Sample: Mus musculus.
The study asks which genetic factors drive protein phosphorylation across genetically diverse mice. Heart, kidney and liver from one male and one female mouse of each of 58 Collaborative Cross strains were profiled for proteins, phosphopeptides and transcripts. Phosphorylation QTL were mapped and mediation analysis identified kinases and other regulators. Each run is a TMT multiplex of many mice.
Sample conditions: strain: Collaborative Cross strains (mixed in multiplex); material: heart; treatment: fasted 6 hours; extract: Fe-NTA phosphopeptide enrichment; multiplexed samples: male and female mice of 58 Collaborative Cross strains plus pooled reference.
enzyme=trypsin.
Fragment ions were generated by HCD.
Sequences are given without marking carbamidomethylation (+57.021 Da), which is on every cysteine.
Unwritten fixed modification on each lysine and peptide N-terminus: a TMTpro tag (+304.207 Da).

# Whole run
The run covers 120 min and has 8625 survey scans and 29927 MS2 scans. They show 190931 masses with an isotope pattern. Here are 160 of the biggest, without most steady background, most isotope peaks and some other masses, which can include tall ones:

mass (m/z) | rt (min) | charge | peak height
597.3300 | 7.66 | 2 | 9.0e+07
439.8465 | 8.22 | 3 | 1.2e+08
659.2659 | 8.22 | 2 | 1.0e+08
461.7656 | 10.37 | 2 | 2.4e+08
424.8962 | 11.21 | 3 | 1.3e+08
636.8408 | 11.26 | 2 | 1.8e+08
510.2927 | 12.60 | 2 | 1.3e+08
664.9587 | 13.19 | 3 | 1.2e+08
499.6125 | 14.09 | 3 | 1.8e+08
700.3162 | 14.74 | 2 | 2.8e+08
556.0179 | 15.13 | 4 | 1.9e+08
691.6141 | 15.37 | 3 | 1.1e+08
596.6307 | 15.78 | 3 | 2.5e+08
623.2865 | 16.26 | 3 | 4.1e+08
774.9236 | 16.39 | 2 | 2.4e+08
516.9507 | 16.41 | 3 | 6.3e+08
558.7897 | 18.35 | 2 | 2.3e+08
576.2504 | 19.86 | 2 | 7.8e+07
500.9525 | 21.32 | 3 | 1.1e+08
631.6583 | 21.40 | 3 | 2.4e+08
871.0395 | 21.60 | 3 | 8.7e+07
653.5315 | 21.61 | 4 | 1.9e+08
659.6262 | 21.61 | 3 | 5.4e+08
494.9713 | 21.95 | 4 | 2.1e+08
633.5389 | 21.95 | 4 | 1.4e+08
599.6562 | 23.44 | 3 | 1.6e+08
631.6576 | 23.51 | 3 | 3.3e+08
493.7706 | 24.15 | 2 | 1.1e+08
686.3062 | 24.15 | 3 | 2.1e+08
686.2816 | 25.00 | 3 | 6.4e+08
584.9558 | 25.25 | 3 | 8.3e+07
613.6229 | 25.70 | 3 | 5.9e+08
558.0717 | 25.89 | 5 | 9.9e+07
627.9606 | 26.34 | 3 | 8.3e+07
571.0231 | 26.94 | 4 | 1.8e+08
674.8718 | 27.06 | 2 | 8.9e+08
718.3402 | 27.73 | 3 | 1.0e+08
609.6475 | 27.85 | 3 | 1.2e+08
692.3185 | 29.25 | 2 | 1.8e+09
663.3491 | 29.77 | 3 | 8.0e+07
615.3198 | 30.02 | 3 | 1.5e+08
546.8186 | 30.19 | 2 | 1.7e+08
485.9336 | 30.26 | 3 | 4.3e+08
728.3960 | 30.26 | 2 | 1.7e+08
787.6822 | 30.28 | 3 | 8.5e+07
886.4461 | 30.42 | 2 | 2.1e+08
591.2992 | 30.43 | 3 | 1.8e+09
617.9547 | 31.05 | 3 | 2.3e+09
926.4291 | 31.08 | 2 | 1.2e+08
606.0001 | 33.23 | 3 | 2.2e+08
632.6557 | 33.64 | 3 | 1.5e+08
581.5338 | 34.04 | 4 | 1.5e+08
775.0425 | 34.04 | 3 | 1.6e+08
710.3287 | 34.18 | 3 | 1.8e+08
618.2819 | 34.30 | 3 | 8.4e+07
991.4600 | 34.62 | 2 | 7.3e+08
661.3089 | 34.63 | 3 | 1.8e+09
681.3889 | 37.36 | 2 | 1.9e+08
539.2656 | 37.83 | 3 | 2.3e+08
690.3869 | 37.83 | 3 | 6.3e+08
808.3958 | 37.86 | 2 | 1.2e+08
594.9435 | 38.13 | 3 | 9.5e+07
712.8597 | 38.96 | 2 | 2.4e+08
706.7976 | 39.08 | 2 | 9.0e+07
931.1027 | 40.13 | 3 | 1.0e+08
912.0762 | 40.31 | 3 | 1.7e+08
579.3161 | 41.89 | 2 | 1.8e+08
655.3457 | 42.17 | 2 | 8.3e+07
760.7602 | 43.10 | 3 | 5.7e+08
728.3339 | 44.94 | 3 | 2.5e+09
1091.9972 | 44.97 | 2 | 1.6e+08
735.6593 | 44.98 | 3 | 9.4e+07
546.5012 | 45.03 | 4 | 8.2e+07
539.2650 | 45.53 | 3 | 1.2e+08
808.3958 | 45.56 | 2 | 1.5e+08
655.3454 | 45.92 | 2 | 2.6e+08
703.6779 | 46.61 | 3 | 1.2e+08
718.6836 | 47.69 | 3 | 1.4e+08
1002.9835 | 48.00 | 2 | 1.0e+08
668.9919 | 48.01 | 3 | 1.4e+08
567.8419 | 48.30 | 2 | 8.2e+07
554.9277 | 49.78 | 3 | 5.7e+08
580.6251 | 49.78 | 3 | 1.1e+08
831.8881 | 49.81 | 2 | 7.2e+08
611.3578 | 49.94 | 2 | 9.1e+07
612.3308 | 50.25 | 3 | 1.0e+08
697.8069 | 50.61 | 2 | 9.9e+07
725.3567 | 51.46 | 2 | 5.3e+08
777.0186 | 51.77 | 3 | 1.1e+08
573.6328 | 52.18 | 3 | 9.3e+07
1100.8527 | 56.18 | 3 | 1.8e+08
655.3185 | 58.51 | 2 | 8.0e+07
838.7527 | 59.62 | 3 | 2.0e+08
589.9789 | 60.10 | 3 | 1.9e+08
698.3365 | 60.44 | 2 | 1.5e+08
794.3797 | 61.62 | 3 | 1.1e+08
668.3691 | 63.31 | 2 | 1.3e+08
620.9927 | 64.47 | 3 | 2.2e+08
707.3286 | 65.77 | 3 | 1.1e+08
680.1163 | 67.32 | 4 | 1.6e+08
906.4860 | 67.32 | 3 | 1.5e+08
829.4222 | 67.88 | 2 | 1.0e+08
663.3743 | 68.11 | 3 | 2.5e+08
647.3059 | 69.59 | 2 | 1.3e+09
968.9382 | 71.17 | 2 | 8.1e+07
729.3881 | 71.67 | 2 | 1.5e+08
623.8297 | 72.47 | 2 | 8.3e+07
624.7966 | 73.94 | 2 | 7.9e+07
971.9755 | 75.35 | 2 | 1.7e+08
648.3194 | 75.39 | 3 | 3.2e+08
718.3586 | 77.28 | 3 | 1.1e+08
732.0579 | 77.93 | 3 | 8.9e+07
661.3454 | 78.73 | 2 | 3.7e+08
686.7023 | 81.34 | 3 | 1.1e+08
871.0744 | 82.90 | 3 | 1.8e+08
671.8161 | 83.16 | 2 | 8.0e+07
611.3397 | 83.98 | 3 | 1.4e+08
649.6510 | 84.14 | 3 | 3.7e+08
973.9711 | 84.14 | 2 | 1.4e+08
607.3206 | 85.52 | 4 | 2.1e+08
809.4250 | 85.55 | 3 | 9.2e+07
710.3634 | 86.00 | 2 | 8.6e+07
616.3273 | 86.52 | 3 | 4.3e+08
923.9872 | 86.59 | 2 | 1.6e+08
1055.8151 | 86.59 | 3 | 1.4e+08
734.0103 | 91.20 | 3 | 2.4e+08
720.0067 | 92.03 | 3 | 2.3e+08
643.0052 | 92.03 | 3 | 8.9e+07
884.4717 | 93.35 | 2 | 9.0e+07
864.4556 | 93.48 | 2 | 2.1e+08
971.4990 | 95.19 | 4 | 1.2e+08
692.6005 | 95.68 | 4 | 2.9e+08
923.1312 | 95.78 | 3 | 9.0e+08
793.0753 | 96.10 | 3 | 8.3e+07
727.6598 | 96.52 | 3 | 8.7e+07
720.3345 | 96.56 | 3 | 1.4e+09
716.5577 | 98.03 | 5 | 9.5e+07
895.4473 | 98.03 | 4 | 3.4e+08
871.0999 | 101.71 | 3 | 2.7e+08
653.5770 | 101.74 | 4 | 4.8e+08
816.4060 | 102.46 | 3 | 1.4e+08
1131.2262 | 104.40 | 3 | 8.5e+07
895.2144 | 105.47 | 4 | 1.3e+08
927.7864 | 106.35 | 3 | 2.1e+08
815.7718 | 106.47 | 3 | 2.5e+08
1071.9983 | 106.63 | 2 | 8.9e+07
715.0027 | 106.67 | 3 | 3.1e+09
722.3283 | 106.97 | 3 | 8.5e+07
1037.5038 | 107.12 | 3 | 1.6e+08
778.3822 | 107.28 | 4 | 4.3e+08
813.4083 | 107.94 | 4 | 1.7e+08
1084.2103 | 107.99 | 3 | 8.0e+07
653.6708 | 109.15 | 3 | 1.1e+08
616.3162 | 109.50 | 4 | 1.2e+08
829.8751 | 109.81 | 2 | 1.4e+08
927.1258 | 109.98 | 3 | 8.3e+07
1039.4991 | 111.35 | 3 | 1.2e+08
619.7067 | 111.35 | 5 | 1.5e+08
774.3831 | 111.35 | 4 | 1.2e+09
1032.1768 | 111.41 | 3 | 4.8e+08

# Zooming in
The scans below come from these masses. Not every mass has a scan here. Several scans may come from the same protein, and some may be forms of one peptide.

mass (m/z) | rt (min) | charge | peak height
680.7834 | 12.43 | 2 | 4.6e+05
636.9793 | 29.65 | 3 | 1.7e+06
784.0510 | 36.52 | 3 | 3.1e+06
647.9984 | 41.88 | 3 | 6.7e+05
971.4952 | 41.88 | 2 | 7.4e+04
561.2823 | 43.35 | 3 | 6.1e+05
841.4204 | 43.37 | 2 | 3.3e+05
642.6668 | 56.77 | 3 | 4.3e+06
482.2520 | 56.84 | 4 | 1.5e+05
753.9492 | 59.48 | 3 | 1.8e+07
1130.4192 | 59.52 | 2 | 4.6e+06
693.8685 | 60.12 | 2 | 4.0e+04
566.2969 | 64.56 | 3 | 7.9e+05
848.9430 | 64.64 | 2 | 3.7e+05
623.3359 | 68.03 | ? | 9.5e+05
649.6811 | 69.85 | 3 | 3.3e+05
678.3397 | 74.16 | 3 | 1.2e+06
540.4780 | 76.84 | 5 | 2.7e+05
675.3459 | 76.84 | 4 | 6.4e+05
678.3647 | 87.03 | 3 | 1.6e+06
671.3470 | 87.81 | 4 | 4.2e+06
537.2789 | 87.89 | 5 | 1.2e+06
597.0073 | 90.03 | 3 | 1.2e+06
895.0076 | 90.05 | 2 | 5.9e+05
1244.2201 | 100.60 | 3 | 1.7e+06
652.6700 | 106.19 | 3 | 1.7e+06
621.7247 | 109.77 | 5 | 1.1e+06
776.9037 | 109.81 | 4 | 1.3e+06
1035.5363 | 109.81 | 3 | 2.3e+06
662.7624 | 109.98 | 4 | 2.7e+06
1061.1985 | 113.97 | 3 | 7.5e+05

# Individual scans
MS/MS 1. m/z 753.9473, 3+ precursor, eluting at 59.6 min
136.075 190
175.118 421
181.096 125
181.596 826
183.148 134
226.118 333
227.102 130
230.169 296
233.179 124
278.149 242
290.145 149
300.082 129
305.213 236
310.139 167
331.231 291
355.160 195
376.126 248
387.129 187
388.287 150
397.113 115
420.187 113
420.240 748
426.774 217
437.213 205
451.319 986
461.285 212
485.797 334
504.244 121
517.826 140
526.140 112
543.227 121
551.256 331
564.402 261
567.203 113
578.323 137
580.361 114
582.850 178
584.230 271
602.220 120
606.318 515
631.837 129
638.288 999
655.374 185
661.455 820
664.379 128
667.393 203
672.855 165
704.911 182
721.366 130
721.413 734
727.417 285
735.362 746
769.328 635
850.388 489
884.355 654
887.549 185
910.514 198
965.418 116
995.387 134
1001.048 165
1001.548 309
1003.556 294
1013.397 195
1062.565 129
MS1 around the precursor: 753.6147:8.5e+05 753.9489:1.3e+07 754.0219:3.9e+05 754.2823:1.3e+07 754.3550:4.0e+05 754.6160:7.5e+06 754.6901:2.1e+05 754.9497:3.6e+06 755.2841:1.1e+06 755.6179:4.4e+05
Peak labels: y1 (175.118), y2 (290.145), y3 (437.213), y4 (551.256), y5 (638.288), y6 (769.328), y7 (884.355), y8 (1013.397), b1 (420.240), b2 (606.318), b3 (735.362), b4 (850.388), b5 (965.418), y3-17 (420.187), y8-18 (995.387), a2 (578.323), intact tag (305.213)
Match: DWEDDS[+79.9663]DEDMSNFDR [firm]

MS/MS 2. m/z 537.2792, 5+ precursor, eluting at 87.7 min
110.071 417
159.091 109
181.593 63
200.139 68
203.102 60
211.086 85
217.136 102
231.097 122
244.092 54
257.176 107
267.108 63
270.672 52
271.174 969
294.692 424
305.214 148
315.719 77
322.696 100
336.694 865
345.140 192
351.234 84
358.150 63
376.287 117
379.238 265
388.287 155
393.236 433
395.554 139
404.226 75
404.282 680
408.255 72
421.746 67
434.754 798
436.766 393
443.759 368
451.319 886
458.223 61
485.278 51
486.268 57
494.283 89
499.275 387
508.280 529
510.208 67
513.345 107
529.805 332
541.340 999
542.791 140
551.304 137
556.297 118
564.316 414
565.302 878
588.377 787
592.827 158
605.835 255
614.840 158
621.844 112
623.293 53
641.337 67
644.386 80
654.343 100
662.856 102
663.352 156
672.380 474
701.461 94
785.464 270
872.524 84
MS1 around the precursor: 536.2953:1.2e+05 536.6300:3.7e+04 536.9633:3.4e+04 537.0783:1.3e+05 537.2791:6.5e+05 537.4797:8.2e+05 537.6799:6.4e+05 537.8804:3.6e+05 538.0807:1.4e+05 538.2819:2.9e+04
Peak labels: y1 (451.319), y2 (588.377), y2^2 (294.692), y3 (701.461), y3^2 (351.234), y4^2 (408.255), y5 (872.524), y5^2 (436.766), y6^2 (529.805), b1 (404.282), b2 (541.340), b2^2 (271.174), b3 (672.380), b3^2 (336.694), b4 (785.464), b4^2 (393.236), b5^2 (443.759), b6^2 (508.280), b7^2 (565.302), b8^2 (621.844), y7-98^2 (564.316), y8-98^2 (614.840), b5-18^2 (434.754), b6-18^2 (499.275), b7-18^2 (556.297), a1 (376.287), a2 (513.345), a3 (644.386), internal TE-28 (203.102), internal TE (231.097), internal EN (244.092), internal TEN (345.140), internal WGN (358.150), internal ITEN (458.223), immonium H (110.071), immonium W (159.091), intact tag (305.214)
Match: VHMITENINTS[+79.9663]WGNIHK [good]; else VHMITENINT[+79.9663]SWGNIHK [speculative]
Same sequence; the site is what is uncertain.

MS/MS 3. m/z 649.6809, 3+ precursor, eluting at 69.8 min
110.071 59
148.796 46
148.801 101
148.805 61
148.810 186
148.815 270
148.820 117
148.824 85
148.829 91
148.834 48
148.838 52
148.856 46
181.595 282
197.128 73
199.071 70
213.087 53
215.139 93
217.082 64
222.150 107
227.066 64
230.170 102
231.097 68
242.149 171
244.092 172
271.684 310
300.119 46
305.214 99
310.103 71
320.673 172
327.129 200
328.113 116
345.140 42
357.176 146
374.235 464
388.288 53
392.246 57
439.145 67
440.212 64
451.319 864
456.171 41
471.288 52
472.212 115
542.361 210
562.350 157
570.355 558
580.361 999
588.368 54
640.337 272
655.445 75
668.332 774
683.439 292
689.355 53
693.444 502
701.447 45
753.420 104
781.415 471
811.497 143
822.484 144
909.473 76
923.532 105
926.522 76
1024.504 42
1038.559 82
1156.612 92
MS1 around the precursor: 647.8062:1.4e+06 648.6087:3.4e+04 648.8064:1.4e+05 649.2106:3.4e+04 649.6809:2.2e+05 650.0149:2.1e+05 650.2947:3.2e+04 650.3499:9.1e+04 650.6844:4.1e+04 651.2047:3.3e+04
Peak labels: y1 (451.319), y2 (580.361), y3 (693.444), y4 (822.484), y5 (923.532), y6 (1038.559), b1 (472.212), b3 (668.332), b4 (781.415), b5 (909.473), b6 (1024.504), y2-18 (562.350), b2-98 (471.288), b3-98 (570.355), b4-98 (683.439), b5-98 (811.497), b6-98 (926.522), b8-98 (1156.612), a3 (640.337), a4 (753.420), internal PV (197.128), internal DT-18 (199.071), internal TE-18 (213.087), internal DT (217.082), internal TE (231.097), internal LQ (242.149), internal QD (244.092), internal QDT-18 (327.129), internal QDT (345.140), internal LQD (357.176), intact tag (305.214)
Match: S[+79.9663]PVLQDTEIEK [firm]

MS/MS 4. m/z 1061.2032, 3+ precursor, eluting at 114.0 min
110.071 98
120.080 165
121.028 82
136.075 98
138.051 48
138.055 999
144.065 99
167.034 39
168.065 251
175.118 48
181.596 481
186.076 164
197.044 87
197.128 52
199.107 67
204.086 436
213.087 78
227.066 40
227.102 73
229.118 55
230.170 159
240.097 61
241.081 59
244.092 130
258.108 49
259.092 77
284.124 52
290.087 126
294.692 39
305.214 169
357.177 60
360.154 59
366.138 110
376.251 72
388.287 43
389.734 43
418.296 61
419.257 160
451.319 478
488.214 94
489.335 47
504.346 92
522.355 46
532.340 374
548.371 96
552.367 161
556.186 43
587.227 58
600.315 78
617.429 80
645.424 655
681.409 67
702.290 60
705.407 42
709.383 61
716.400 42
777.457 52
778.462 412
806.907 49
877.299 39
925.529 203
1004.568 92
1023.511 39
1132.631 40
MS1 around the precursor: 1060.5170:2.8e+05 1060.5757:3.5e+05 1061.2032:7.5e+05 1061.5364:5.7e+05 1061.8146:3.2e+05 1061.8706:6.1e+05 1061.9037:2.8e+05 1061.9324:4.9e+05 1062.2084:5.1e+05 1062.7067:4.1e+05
Peak labels: y1 (451.319), y2 (552.367), y3 (681.409), y4 (778.462), y4^2 (389.734), y5 (925.529), b1 (419.257), b2 (532.340), b3 (645.424), b6 (1004.568), b7 (1132.631), a2 (504.346), a3 (617.429), internal LNE (357.177), internal PFD (360.154), internal PFDQ (488.214), immonium F (120.080), intact tag (305.214)
Match: NIIPFDQMT[+79.9663]IDDLNEIFPETK [firm]

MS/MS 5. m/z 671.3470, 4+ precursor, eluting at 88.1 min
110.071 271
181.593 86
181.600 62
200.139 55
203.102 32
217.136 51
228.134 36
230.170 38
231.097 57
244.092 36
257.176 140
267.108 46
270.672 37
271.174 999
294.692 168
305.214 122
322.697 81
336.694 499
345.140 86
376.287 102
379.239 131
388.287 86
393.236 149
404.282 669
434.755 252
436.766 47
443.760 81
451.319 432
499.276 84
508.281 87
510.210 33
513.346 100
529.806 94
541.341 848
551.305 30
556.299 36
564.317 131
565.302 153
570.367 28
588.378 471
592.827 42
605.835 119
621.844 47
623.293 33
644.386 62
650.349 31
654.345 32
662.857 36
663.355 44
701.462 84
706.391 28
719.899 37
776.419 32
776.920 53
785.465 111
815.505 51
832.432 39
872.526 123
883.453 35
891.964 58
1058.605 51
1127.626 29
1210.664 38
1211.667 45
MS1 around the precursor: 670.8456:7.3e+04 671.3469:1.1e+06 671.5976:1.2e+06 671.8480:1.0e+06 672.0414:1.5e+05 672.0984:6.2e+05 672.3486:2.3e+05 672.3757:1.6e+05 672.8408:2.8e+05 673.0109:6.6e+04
The same neutral mass as scan 2, at another charge and at about the same time. Shared peaks include scan 2's b8^2, y1, y2, y2^2, y3, y5, y5^2 and y6^2.
Peak labels: y1 (451.319), y2 (588.378), y2^2 (294.692), y3 (701.462), y4 (815.505), y5 (872.526), y5^2 (436.766), y6 (1058.605), y6^2 (529.806), b1 (404.282), b2 (541.341), b2^2 (271.174), b3^2 (336.694), b4 (785.465), b4^2 (393.236), b5^2 (443.760), b6^2 (508.281), b7^2 (565.302), b8^2 (621.844), y2-18 (570.367), y7-98 (1127.626), y7-98^2 (564.317), b5-18^2 (434.755), b6-18^2 (499.276), b7-18^2 (556.299), a1 (376.287), a2 (513.346), a3 (644.386), internal NI-28 (200.139), internal TE-28 (203.102), internal NI (228.134), internal TE (231.097), internal EN (244.092), internal TEN (345.140), immonium H (110.071), intact tag (305.214)
Match: VHMITENINTS[+79.9663]WGNIHK [good]

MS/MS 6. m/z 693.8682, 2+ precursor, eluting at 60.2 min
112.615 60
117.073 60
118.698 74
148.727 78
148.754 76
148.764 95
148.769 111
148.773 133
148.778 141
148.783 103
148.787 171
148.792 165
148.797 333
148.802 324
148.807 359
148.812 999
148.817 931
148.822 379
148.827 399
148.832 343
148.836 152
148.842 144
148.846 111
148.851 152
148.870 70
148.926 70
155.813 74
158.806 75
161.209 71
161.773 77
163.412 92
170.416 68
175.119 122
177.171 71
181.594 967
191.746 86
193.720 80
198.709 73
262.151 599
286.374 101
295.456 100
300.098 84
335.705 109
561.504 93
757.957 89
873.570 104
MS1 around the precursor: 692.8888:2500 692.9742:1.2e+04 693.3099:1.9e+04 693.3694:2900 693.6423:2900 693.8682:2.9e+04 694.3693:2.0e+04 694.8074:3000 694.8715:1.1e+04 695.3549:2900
Peak labels: no ion series assigned
Match: no confident match

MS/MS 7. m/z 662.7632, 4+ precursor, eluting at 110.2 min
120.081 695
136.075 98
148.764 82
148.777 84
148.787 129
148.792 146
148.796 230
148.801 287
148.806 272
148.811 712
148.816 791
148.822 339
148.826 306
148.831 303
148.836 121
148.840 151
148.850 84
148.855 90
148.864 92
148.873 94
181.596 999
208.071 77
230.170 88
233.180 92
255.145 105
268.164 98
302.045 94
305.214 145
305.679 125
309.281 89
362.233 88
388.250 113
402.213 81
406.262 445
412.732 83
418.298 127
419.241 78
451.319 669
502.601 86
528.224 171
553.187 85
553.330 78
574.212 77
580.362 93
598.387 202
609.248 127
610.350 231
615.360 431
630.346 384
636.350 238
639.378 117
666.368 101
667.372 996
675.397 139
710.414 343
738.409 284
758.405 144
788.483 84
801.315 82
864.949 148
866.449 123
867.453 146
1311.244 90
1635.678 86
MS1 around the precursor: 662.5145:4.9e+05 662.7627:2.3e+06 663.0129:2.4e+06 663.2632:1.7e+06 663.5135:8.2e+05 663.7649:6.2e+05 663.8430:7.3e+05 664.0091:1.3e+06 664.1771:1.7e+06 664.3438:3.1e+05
Peak labels: no ion series assigned
Match: not identified

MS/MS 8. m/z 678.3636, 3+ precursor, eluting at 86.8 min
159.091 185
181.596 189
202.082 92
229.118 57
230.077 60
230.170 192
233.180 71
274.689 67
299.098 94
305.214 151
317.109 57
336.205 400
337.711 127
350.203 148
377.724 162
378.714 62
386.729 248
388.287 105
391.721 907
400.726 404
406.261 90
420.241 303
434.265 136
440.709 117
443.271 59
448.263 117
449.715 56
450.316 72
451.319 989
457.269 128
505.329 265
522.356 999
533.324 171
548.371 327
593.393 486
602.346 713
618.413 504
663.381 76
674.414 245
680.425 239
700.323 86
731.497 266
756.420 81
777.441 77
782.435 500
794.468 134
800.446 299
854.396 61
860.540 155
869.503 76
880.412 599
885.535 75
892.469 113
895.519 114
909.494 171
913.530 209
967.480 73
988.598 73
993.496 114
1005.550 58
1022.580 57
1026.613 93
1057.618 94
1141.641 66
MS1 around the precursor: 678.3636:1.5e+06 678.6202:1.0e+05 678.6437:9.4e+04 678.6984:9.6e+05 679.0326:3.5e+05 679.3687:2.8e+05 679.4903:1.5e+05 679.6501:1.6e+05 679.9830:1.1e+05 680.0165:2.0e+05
Peak labels: y1 (451.319), y2 (522.356), y3 (593.393), y4 (680.425), y5 (794.468), y6 (909.494), y7 (1022.580), b1 (420.241), b2 (533.324), b3 (700.323), y5-17 (777.441), y6-17 (892.469), y7-17 (1005.550), b3-98 (602.346), b5-98 (800.446), b5-18 (880.412), b6-98 (913.530), b6-18 (993.496), b7-98 (1026.613), b8-98 (1141.641), a2 (505.329), internal NS (202.082), internal LD (229.118), internal DN (230.077), internal DNS-18 (299.098), internal DNS (317.109), intact tag (305.214)
Match: DLS[+79.9663]PTLLDNSAAK [firm]

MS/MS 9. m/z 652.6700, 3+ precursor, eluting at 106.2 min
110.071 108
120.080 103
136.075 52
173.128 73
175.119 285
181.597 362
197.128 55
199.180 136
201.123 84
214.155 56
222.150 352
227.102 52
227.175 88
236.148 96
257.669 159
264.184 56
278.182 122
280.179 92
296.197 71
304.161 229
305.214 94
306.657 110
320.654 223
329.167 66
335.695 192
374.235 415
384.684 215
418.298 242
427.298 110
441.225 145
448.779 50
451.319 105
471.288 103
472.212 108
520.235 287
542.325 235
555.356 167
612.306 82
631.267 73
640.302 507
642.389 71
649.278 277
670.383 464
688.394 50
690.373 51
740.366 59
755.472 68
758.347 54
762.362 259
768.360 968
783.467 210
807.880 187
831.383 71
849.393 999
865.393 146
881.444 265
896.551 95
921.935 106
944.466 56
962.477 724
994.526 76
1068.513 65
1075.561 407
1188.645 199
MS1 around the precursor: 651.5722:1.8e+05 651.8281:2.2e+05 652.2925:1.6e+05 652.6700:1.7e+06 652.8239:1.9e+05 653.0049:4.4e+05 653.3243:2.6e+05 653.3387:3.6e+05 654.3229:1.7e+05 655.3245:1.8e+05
Peak labels: y1 (175.119), y2 (304.161), y4 (520.235), y5 (649.278), y6 (762.362), y7 (849.393), y8 (962.477), y9 (1075.561), y10 (1188.645), b1 (472.212), b3 (640.302), b4 (768.360), b5 (881.444), b6 (994.526), y5-18 (631.267), y7-18 (831.383), y8-18 (944.466), b2-98 (471.288), b3-98 (542.325), b4-98 (670.383), b5-98 (783.467), b6-98 (896.551), a3 (612.306), a4 (740.366), internal IS-28 (173.128), internal IL-28 (199.180), internal IS (201.123), internal IL (227.175), intact tag (305.214)
Match: S[+79.9663]PAQILISLESEER [firm]

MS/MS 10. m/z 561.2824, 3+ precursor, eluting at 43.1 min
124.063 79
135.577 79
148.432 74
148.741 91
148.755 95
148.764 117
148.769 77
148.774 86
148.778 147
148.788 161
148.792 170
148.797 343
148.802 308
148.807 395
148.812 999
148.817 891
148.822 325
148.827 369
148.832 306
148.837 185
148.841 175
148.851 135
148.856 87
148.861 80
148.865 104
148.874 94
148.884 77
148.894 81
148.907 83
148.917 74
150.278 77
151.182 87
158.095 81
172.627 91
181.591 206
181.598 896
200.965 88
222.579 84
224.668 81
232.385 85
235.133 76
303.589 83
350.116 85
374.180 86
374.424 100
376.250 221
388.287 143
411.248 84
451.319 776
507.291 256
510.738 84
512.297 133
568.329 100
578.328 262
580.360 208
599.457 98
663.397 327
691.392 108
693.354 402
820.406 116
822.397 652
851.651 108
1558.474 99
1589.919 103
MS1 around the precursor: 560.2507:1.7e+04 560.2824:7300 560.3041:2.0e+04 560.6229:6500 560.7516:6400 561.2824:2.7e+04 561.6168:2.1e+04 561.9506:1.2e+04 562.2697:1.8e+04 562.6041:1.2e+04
Peak labels: y1 (451.319), y2 (580.360), b1 (376.250), b2 (507.291), b3 (578.328), b4 (693.354), b5 (822.397), y3-98 (663.397)
Match: AMADEVT[+79.9663]EK [firm]

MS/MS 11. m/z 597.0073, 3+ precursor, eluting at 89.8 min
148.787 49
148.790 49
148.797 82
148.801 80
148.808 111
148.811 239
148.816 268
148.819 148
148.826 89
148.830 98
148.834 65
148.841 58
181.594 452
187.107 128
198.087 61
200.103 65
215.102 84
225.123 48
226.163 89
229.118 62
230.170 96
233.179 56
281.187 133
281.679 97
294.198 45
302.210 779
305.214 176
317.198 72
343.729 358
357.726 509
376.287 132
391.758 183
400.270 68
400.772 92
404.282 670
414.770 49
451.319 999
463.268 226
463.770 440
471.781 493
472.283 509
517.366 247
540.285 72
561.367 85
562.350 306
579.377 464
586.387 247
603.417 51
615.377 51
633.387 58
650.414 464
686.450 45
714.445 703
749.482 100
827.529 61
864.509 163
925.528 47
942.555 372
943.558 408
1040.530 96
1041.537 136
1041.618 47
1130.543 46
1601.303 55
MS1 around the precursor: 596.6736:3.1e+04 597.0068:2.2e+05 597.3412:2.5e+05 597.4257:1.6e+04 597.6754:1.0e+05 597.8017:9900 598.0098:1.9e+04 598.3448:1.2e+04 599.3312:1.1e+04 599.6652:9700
Peak labels: y1 (451.319), y1^2 (226.163), y2 (579.377), y3 (650.414), y4 (749.482), y5 (864.509), b1 (404.282), b2 (517.366), b6 (1040.530), y2-18 (561.367), y2-17 (562.350), y2-17^2 (281.679), y3-17 (633.387), y3-17^2 (317.198), b3-98 (586.387), b4-98 (714.445), b5-98 (827.529), b6-98 (942.555), b7-98 (1041.618), a1 (376.287), internal DV-28 (187.107), internal AQ (200.103), internal DV (215.102), internal ID (229.118), intact tag (305.214), b6-98 isotope (943.558)
Match: VLS[+79.9663]QIDVAQK [firm]

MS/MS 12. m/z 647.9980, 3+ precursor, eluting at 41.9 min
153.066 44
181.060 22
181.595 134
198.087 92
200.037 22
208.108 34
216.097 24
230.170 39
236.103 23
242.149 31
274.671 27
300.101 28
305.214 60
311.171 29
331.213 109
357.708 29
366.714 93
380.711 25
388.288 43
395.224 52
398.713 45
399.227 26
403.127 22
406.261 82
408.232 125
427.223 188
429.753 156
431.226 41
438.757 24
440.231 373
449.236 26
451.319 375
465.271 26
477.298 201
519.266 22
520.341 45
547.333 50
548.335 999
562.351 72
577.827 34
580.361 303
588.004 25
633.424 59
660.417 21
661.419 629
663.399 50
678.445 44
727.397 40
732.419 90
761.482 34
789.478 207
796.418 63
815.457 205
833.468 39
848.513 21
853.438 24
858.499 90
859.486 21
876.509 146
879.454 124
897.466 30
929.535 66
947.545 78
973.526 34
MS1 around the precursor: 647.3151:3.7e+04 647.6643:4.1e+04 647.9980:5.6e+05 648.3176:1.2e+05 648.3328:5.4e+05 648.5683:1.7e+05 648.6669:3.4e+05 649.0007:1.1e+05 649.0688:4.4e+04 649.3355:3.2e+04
Peak labels: y1 (451.319), y2 (580.361), y3 (727.397), b1 (406.261), b2 (477.298), b3 (548.335), b4 (661.419), b5 (789.478), b6 (876.509), b7 (947.545), y2-18 (562.351), y3-64 (663.399), y4-98 (796.418), y4-98^2 (398.713), y5-98 (897.466), y5-98^2 (449.236), b6-18 (858.499), b6-17 (859.486), b7-18 (929.535), a3 (520.341), a4 (633.424), a5 (761.482), a6 (848.513), internal QS-18 (198.087), internal QS (216.097), internal LQ (242.149), intact tag (305.214)
Match: TAALQSATS[+79.9663]M[+15.9949]EK [firm]

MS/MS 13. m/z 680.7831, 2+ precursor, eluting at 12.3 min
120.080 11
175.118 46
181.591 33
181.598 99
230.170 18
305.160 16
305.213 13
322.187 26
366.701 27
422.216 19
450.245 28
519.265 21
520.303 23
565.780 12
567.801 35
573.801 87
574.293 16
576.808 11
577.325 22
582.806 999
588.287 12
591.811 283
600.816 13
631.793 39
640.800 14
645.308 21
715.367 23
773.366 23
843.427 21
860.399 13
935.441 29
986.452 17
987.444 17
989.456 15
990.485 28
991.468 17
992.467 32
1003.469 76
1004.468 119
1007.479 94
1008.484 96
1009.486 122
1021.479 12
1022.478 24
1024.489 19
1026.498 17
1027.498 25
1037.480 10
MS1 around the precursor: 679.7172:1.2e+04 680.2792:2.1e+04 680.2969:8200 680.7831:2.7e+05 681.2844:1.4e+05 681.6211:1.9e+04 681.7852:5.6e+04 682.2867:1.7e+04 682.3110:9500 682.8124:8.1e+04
Peak labels: y1 (175.118), y2 (322.187), y3 (450.245), b2 (520.303), b3 (577.325), y2-17 (305.160), y4-98 (519.265), prec-98^2 (631.793), immonium F (120.080), intact tag (305.213)
Match: SQGS[+79.9663]S[+79.9663]QFR [good]

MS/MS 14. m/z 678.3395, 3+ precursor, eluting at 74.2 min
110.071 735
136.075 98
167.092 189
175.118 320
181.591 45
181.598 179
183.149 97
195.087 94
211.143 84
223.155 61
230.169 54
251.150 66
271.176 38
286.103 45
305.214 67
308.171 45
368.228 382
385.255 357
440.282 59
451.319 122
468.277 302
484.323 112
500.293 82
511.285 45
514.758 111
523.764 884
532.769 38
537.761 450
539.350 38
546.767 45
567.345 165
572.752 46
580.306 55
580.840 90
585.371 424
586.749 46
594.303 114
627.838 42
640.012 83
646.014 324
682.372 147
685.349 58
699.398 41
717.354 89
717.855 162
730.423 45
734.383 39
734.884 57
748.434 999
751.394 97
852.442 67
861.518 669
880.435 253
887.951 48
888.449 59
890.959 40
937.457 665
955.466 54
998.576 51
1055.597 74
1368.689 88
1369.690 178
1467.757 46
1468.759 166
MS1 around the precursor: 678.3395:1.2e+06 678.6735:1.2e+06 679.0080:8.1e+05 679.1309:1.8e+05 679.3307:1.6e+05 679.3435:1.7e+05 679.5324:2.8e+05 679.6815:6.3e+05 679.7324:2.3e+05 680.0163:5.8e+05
Peak labels: y1 (175.118), y3 (385.255), y4 (484.323), y5 (585.371), y6 (748.434), y7 (861.518), y8 (998.576), y9 (1055.597), b1 (468.277), b2 (567.345), b3 (682.372), b7^2 (586.749), y2-17 (271.176), y3-17 (368.228), y6-18 (730.423), y12-98 (1368.689), y13-98 (1467.757), y13-98^2 (734.383), b4-98 (751.394), b5-98 (880.435), b6-98 (937.457), b7-98^2 (537.761), b8-98^2 (594.303), a1 (440.282), a2 (539.350), internal GH-28 (167.092), internal PI-28 (183.149), internal GH (195.087), internal PI (211.143), internal HL-28 (223.155), internal HL (251.150), internal GHL (308.171), immonium H (110.071), immonium Y (136.075), intact tag (305.214), y13-98^2 isotope (734.884)
Match: YVDS[+79.9663]EGHLYTVPIR [firm]

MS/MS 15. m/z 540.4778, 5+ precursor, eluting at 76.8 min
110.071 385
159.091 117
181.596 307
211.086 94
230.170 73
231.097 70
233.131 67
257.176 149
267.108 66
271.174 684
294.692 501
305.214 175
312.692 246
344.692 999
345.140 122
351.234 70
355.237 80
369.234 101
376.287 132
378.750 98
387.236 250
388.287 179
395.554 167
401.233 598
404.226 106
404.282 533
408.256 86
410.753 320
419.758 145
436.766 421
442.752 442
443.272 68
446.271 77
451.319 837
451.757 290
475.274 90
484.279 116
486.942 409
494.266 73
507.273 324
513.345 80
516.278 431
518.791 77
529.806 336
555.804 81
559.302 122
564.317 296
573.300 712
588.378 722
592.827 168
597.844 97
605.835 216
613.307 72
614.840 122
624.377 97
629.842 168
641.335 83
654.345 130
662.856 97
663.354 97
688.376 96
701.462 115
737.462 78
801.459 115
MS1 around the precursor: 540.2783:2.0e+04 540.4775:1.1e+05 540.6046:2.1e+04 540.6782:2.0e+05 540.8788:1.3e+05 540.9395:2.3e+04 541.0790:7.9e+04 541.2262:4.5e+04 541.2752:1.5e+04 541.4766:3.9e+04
Against scan 2, the neutral mass is about 15.99 Da heavier. Recurring here: scan 2's y1, y2, y2^2, y3, y3^2, y4^2, y5^2 and y6^2. Shifted by that mass, divided by the ion's charge: that scan's b3 to 688.376, b3^2 to 344.692, b4 to 801.459, b4^2 to 401.233, b5^2 to 451.757.
Peak labels: y1 (451.319), y2 (588.378), y2^2 (294.692), y3 (701.462), y3^2 (351.234), y4^2 (408.256), y5^2 (436.766), y6^2 (529.806), y7^2 (613.307), b1 (404.282), b2^2 (271.174), b3 (688.376), b3^2 (344.692), b4 (801.459), b4^2 (401.233), b5^2 (451.757), b6^2 (516.278), b7^2 (573.300), b8^2 (629.842), y7-98^2 (564.317), y8-98^2 (614.840), b3-64 (624.377), b4-64 (737.462), b5-18^2 (442.752), b6-18^2 (507.273), a1 (376.287), a2 (513.345), internal TE (231.097), internal TEN (345.140), immonium H (110.071), immonium W (159.091), intact tag (305.214)
Match: VHM[+15.9949]ITENINTS[+79.9663]WGNIHK [good]

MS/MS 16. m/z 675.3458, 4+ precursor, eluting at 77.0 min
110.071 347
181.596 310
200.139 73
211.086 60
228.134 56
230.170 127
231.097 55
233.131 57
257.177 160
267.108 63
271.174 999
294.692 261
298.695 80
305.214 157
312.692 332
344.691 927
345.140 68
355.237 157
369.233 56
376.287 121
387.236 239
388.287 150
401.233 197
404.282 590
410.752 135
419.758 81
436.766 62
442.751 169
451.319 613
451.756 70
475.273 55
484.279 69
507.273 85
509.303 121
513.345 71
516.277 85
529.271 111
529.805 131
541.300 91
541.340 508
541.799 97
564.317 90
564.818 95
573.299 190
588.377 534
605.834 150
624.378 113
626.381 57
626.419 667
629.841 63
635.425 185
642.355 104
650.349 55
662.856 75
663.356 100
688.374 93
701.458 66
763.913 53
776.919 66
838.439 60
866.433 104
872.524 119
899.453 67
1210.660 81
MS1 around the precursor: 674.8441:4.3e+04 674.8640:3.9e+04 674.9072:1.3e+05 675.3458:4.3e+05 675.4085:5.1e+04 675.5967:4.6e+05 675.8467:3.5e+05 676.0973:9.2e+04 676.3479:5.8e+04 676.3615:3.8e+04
Same neutral mass as scan 15, at another charge and at about the same time. Recurring here: scan 15's b7^2, b8^2, y1, y2, y2^2, y3, y5^2 and y6^2.
Peak labels: y1 (451.319), y2 (588.377), y2^2 (294.692), y3 (701.458), y5 (872.524), y5^2 (436.766), y6^2 (529.805), b1 (404.282), b2 (541.340), b2^2 (271.174), b3 (688.374), b3^2 (344.691), b4^2 (401.233), b5^2 (451.756), b6^2 (516.277), b7^2 (573.299), b8^2 (629.841), y7-98^2 (564.317), b3-64 (624.378), b5-18^2 (442.751), b6-18^2 (507.273), a1 (376.287), a2 (513.345), internal NI-28 (200.139), internal NI (228.134), internal TE (231.097), internal TEN (345.140), immonium H (110.071), intact tag (305.214), y7-98^2 isotope (564.818)
Match: VHM[+15.9949]ITENINTS[+79.9663]WGNIHK [good]; else VHM[+15.9949]ITENINT[+79.9663]SWGNIHK [speculative]
Same sequence; the site is what is uncertain.

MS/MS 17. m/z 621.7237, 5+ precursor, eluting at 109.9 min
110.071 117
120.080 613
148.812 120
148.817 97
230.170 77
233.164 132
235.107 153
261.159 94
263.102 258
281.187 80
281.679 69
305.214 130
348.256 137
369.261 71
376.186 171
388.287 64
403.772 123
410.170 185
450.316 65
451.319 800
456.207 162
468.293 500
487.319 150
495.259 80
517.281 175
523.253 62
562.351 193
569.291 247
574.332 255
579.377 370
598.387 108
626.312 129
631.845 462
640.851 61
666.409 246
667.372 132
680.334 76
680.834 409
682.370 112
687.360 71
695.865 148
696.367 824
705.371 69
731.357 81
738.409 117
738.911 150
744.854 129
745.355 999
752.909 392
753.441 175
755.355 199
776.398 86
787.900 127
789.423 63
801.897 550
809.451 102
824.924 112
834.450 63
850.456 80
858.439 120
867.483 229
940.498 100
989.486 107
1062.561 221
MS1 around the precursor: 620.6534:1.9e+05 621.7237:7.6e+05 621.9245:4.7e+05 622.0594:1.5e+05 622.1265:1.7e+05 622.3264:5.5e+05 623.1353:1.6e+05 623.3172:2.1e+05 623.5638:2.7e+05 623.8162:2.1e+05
Peak labels: y1 (451.319), y2 (579.377), y3 (666.409), y4 (753.441), y5 (867.483), b1^2 (369.261), b3^2 (517.281), b6^2 (680.834), b7^2 (745.355), b8^2 (801.897), b9^2 (858.439), b11^2 (989.486), y2-17 (562.351), y2-17^2 (281.679), y5-17 (850.456), b2-98^2 (403.772), b3-98^2 (468.293), b5-98^2 (574.332), b6-98^2 (631.845), b7-98^2 (696.367), b8-98^2 (752.909), b9-98^2 (809.451), b11-98^2 (940.498), internal LF-28 (233.164), internal FD-28 (235.107), internal LF (261.159), internal FD (263.102), internal LFD (376.186), internal FDF (410.170), internal LFDF (523.253), immonium F (120.080), intact tag (305.214)
Match: KS[+79.9663]EPDDELLFDFLNSSQK [firm]

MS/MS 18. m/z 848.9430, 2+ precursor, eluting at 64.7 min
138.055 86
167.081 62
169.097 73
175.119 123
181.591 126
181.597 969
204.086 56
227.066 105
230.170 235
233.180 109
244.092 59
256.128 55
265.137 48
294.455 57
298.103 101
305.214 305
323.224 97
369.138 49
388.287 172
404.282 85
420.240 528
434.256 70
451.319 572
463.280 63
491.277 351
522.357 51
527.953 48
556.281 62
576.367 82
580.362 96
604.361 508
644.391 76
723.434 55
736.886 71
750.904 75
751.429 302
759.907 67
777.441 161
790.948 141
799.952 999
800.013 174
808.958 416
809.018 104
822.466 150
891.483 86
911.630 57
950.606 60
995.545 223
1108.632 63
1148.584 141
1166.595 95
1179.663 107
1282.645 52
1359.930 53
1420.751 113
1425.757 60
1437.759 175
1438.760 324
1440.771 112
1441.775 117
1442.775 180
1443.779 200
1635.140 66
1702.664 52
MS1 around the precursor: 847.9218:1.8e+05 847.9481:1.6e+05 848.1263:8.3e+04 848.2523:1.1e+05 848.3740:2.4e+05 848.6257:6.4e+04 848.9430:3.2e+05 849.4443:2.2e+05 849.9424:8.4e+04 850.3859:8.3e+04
Peak labels: y1 (451.319), y2 (580.362), b1 (420.240), b2 (491.277), b3 (604.361), b4 (751.429), b5 (822.466), y4-98 (777.441), y6-98 (995.545), y7-98 (1108.632), y8-98 (1179.663), b6-98 (891.483), b8-98 (1148.584), a2 (463.280), a3 (576.367), a4 (723.434), prec-98^2 (799.952), intact tag (305.214)
Match: DALFAS[+79.9663]QEK [firm]

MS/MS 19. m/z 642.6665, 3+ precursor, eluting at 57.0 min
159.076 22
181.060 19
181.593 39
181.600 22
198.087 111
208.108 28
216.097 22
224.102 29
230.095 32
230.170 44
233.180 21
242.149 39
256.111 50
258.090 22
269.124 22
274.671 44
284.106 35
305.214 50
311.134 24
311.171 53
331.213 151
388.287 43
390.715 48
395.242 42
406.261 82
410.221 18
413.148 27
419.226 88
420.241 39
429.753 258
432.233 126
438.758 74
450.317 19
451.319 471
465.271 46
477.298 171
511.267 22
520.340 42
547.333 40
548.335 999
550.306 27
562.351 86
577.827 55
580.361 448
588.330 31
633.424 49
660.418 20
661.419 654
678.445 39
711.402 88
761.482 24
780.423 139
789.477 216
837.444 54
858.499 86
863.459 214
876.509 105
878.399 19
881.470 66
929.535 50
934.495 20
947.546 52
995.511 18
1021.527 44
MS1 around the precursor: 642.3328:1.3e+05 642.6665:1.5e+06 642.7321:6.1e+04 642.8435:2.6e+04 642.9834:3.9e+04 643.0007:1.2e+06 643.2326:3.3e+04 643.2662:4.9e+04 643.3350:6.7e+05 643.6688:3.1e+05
Relative to scan 12, the neutral mass is about 15.99 Da lighter. Shared peaks include that scan's b2, b3, b4, b5, b6, b7, y1 and y2. Shifted by that mass: that scan's y3 to 711.402.
Peak labels: y1 (451.319), y2 (580.361), y3 (711.402), y4 (878.399), b1 (406.261), b2 (477.298), b3 (548.335), b4 (661.419), b5 (789.477), b6 (876.509), b7 (947.546), y2-18 (562.351), y4-98 (780.423), y4-98^2 (390.715), y5-98 (881.470), b6-18 (858.499), b7-18 (929.535), a3 (520.340), a4 (633.424), a5 (761.482), internal SA (159.076), internal QS-18 (198.087), internal QS (216.097), internal LQ (242.149), intact tag (305.214)
Match: TAALQSATS[+79.9663]MEK [firm]

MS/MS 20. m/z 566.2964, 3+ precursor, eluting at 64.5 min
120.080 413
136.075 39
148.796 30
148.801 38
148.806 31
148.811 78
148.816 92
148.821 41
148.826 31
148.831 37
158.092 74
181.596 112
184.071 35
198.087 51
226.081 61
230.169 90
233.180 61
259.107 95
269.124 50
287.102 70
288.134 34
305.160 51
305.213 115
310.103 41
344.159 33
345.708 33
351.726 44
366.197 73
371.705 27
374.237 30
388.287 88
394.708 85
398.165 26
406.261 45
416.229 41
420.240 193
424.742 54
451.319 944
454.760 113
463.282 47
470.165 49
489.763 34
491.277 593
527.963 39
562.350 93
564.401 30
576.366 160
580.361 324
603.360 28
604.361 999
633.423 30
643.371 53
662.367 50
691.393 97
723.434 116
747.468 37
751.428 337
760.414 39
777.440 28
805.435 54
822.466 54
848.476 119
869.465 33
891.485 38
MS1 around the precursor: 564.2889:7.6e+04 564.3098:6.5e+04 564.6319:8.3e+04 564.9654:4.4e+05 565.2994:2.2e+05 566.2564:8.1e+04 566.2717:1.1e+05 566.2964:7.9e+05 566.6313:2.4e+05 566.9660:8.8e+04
The same neutral mass as scan 18, in a different charge state and at about the same time. Shared peaks include that scan's b1, b2, b3, b4, b5, y1 and y2.
Peak labels: y1 (451.319), y2 (580.361), b1 (420.240), b2 (491.277), b3 (604.361), b4 (751.428), b5 (822.466), y2-18 (562.350), y3-17 (691.393), y3-18^2 (345.708), y4-98 (777.440), y5-98 (848.476), y5-98^2 (424.742), b6-98 (891.485), a2 (463.282), a3 (576.366), a4 (723.434), immonium F (120.080), intact tag (305.213)
Match: DALFAS[+79.9663]QEK [firm]

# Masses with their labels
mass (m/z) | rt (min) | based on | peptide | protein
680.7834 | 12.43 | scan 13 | SQGS[+79.9663]S[+79.9663]QFR | Ppp2r5a
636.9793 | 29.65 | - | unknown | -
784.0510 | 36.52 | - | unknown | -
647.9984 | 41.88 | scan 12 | TAALQSATS[+79.9663]M[+15.9949]EK | Dmd
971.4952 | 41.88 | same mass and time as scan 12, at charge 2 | TAALQSATS[+79.9663]M[+15.9949]EK | Dmd
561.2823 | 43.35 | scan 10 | AMADEVT[+79.9663]EK | Cav1
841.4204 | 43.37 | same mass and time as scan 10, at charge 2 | AMADEVT[+79.9663]EK | Cav1
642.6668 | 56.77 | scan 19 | TAALQSATS[+79.9663]MEK | Dmd
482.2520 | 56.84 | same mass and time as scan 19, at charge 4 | TAALQSATS[+79.9663]MEK | Dmd
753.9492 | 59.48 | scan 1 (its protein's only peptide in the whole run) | DWEDDS[+79.9663]DEDMSNFDR | Ptges3 (rests on one peptide)
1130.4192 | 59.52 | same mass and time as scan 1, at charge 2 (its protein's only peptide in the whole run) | DWEDDS[+79.9663]DEDMSNFDR | Ptges3 (rests on one peptide)
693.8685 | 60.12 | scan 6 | unknown | -
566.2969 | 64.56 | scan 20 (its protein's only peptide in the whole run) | DALFAS[+79.9663]QEK | Pex19 (rests on one peptide)
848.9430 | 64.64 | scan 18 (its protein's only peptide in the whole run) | DALFAS[+79.9663]QEK | Pex19 (rests on one peptide)
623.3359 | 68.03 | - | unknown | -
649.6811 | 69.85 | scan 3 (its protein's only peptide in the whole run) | S[+79.9663]PVLQDTEIEK | Rnf168 (rests on one peptide)
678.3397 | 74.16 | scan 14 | YVDS[+79.9663]EGHLYTVPIR | Cav1
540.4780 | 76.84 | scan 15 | VHM[+15.9949]ITENINTS[+79.9663]WGNIHK | Dmd
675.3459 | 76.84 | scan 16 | VHM[+15.9949]ITENINTS[+79.9663]WGNIHK (site uncertain) | Dmd
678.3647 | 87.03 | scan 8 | DLS[+79.9663]PTLLDNSAAK | Cttnbp2nl
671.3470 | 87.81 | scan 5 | VHMITENINTS[+79.9663]WGNIHK | Dmd
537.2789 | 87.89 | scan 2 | VHMITENINTS[+79.9663]WGNIHK (site uncertain) | Dmd
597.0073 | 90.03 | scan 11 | VLS[+79.9663]QIDVAQK | Dmd
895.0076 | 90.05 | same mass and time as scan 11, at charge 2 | VLS[+79.9663]QIDVAQK | Dmd
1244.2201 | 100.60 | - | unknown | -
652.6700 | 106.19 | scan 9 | S[+79.9663]PAQILISLESEER | Dmd
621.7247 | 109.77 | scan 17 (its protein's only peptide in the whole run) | KS[+79.9663]EPDDELLFDFLNSSQK | Golga5 (rests on one peptide)
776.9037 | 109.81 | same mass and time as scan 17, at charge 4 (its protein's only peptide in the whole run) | KS[+79.9663]EPDDELLFDFLNSSQK | Golga5 (rests on one peptide)
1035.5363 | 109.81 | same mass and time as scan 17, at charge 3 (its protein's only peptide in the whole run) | KS[+79.9663]EPDDELLFDFLNSSQK | Golga5 (rests on one peptide)
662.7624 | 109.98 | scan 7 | unknown | -
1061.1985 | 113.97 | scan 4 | NIIPFDQMT[+79.9663]IDDLNEIFPETK | Atp5pd

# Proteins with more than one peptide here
- Scans 2, 5, 9, 11, 12, 15, 16 and 19: 4 peptides of Dystrophin (Dmd, P11531). These scans cover residues 1442-1451, 2062-2073, 2652-2668 and 3483-3496 of its 3678 residues.
- Scans 10 and 14: 2 peptides of Caveolin-1 (Cav1, P49817). These scans cover residues 6-19 and 31-39 of its 178 residues.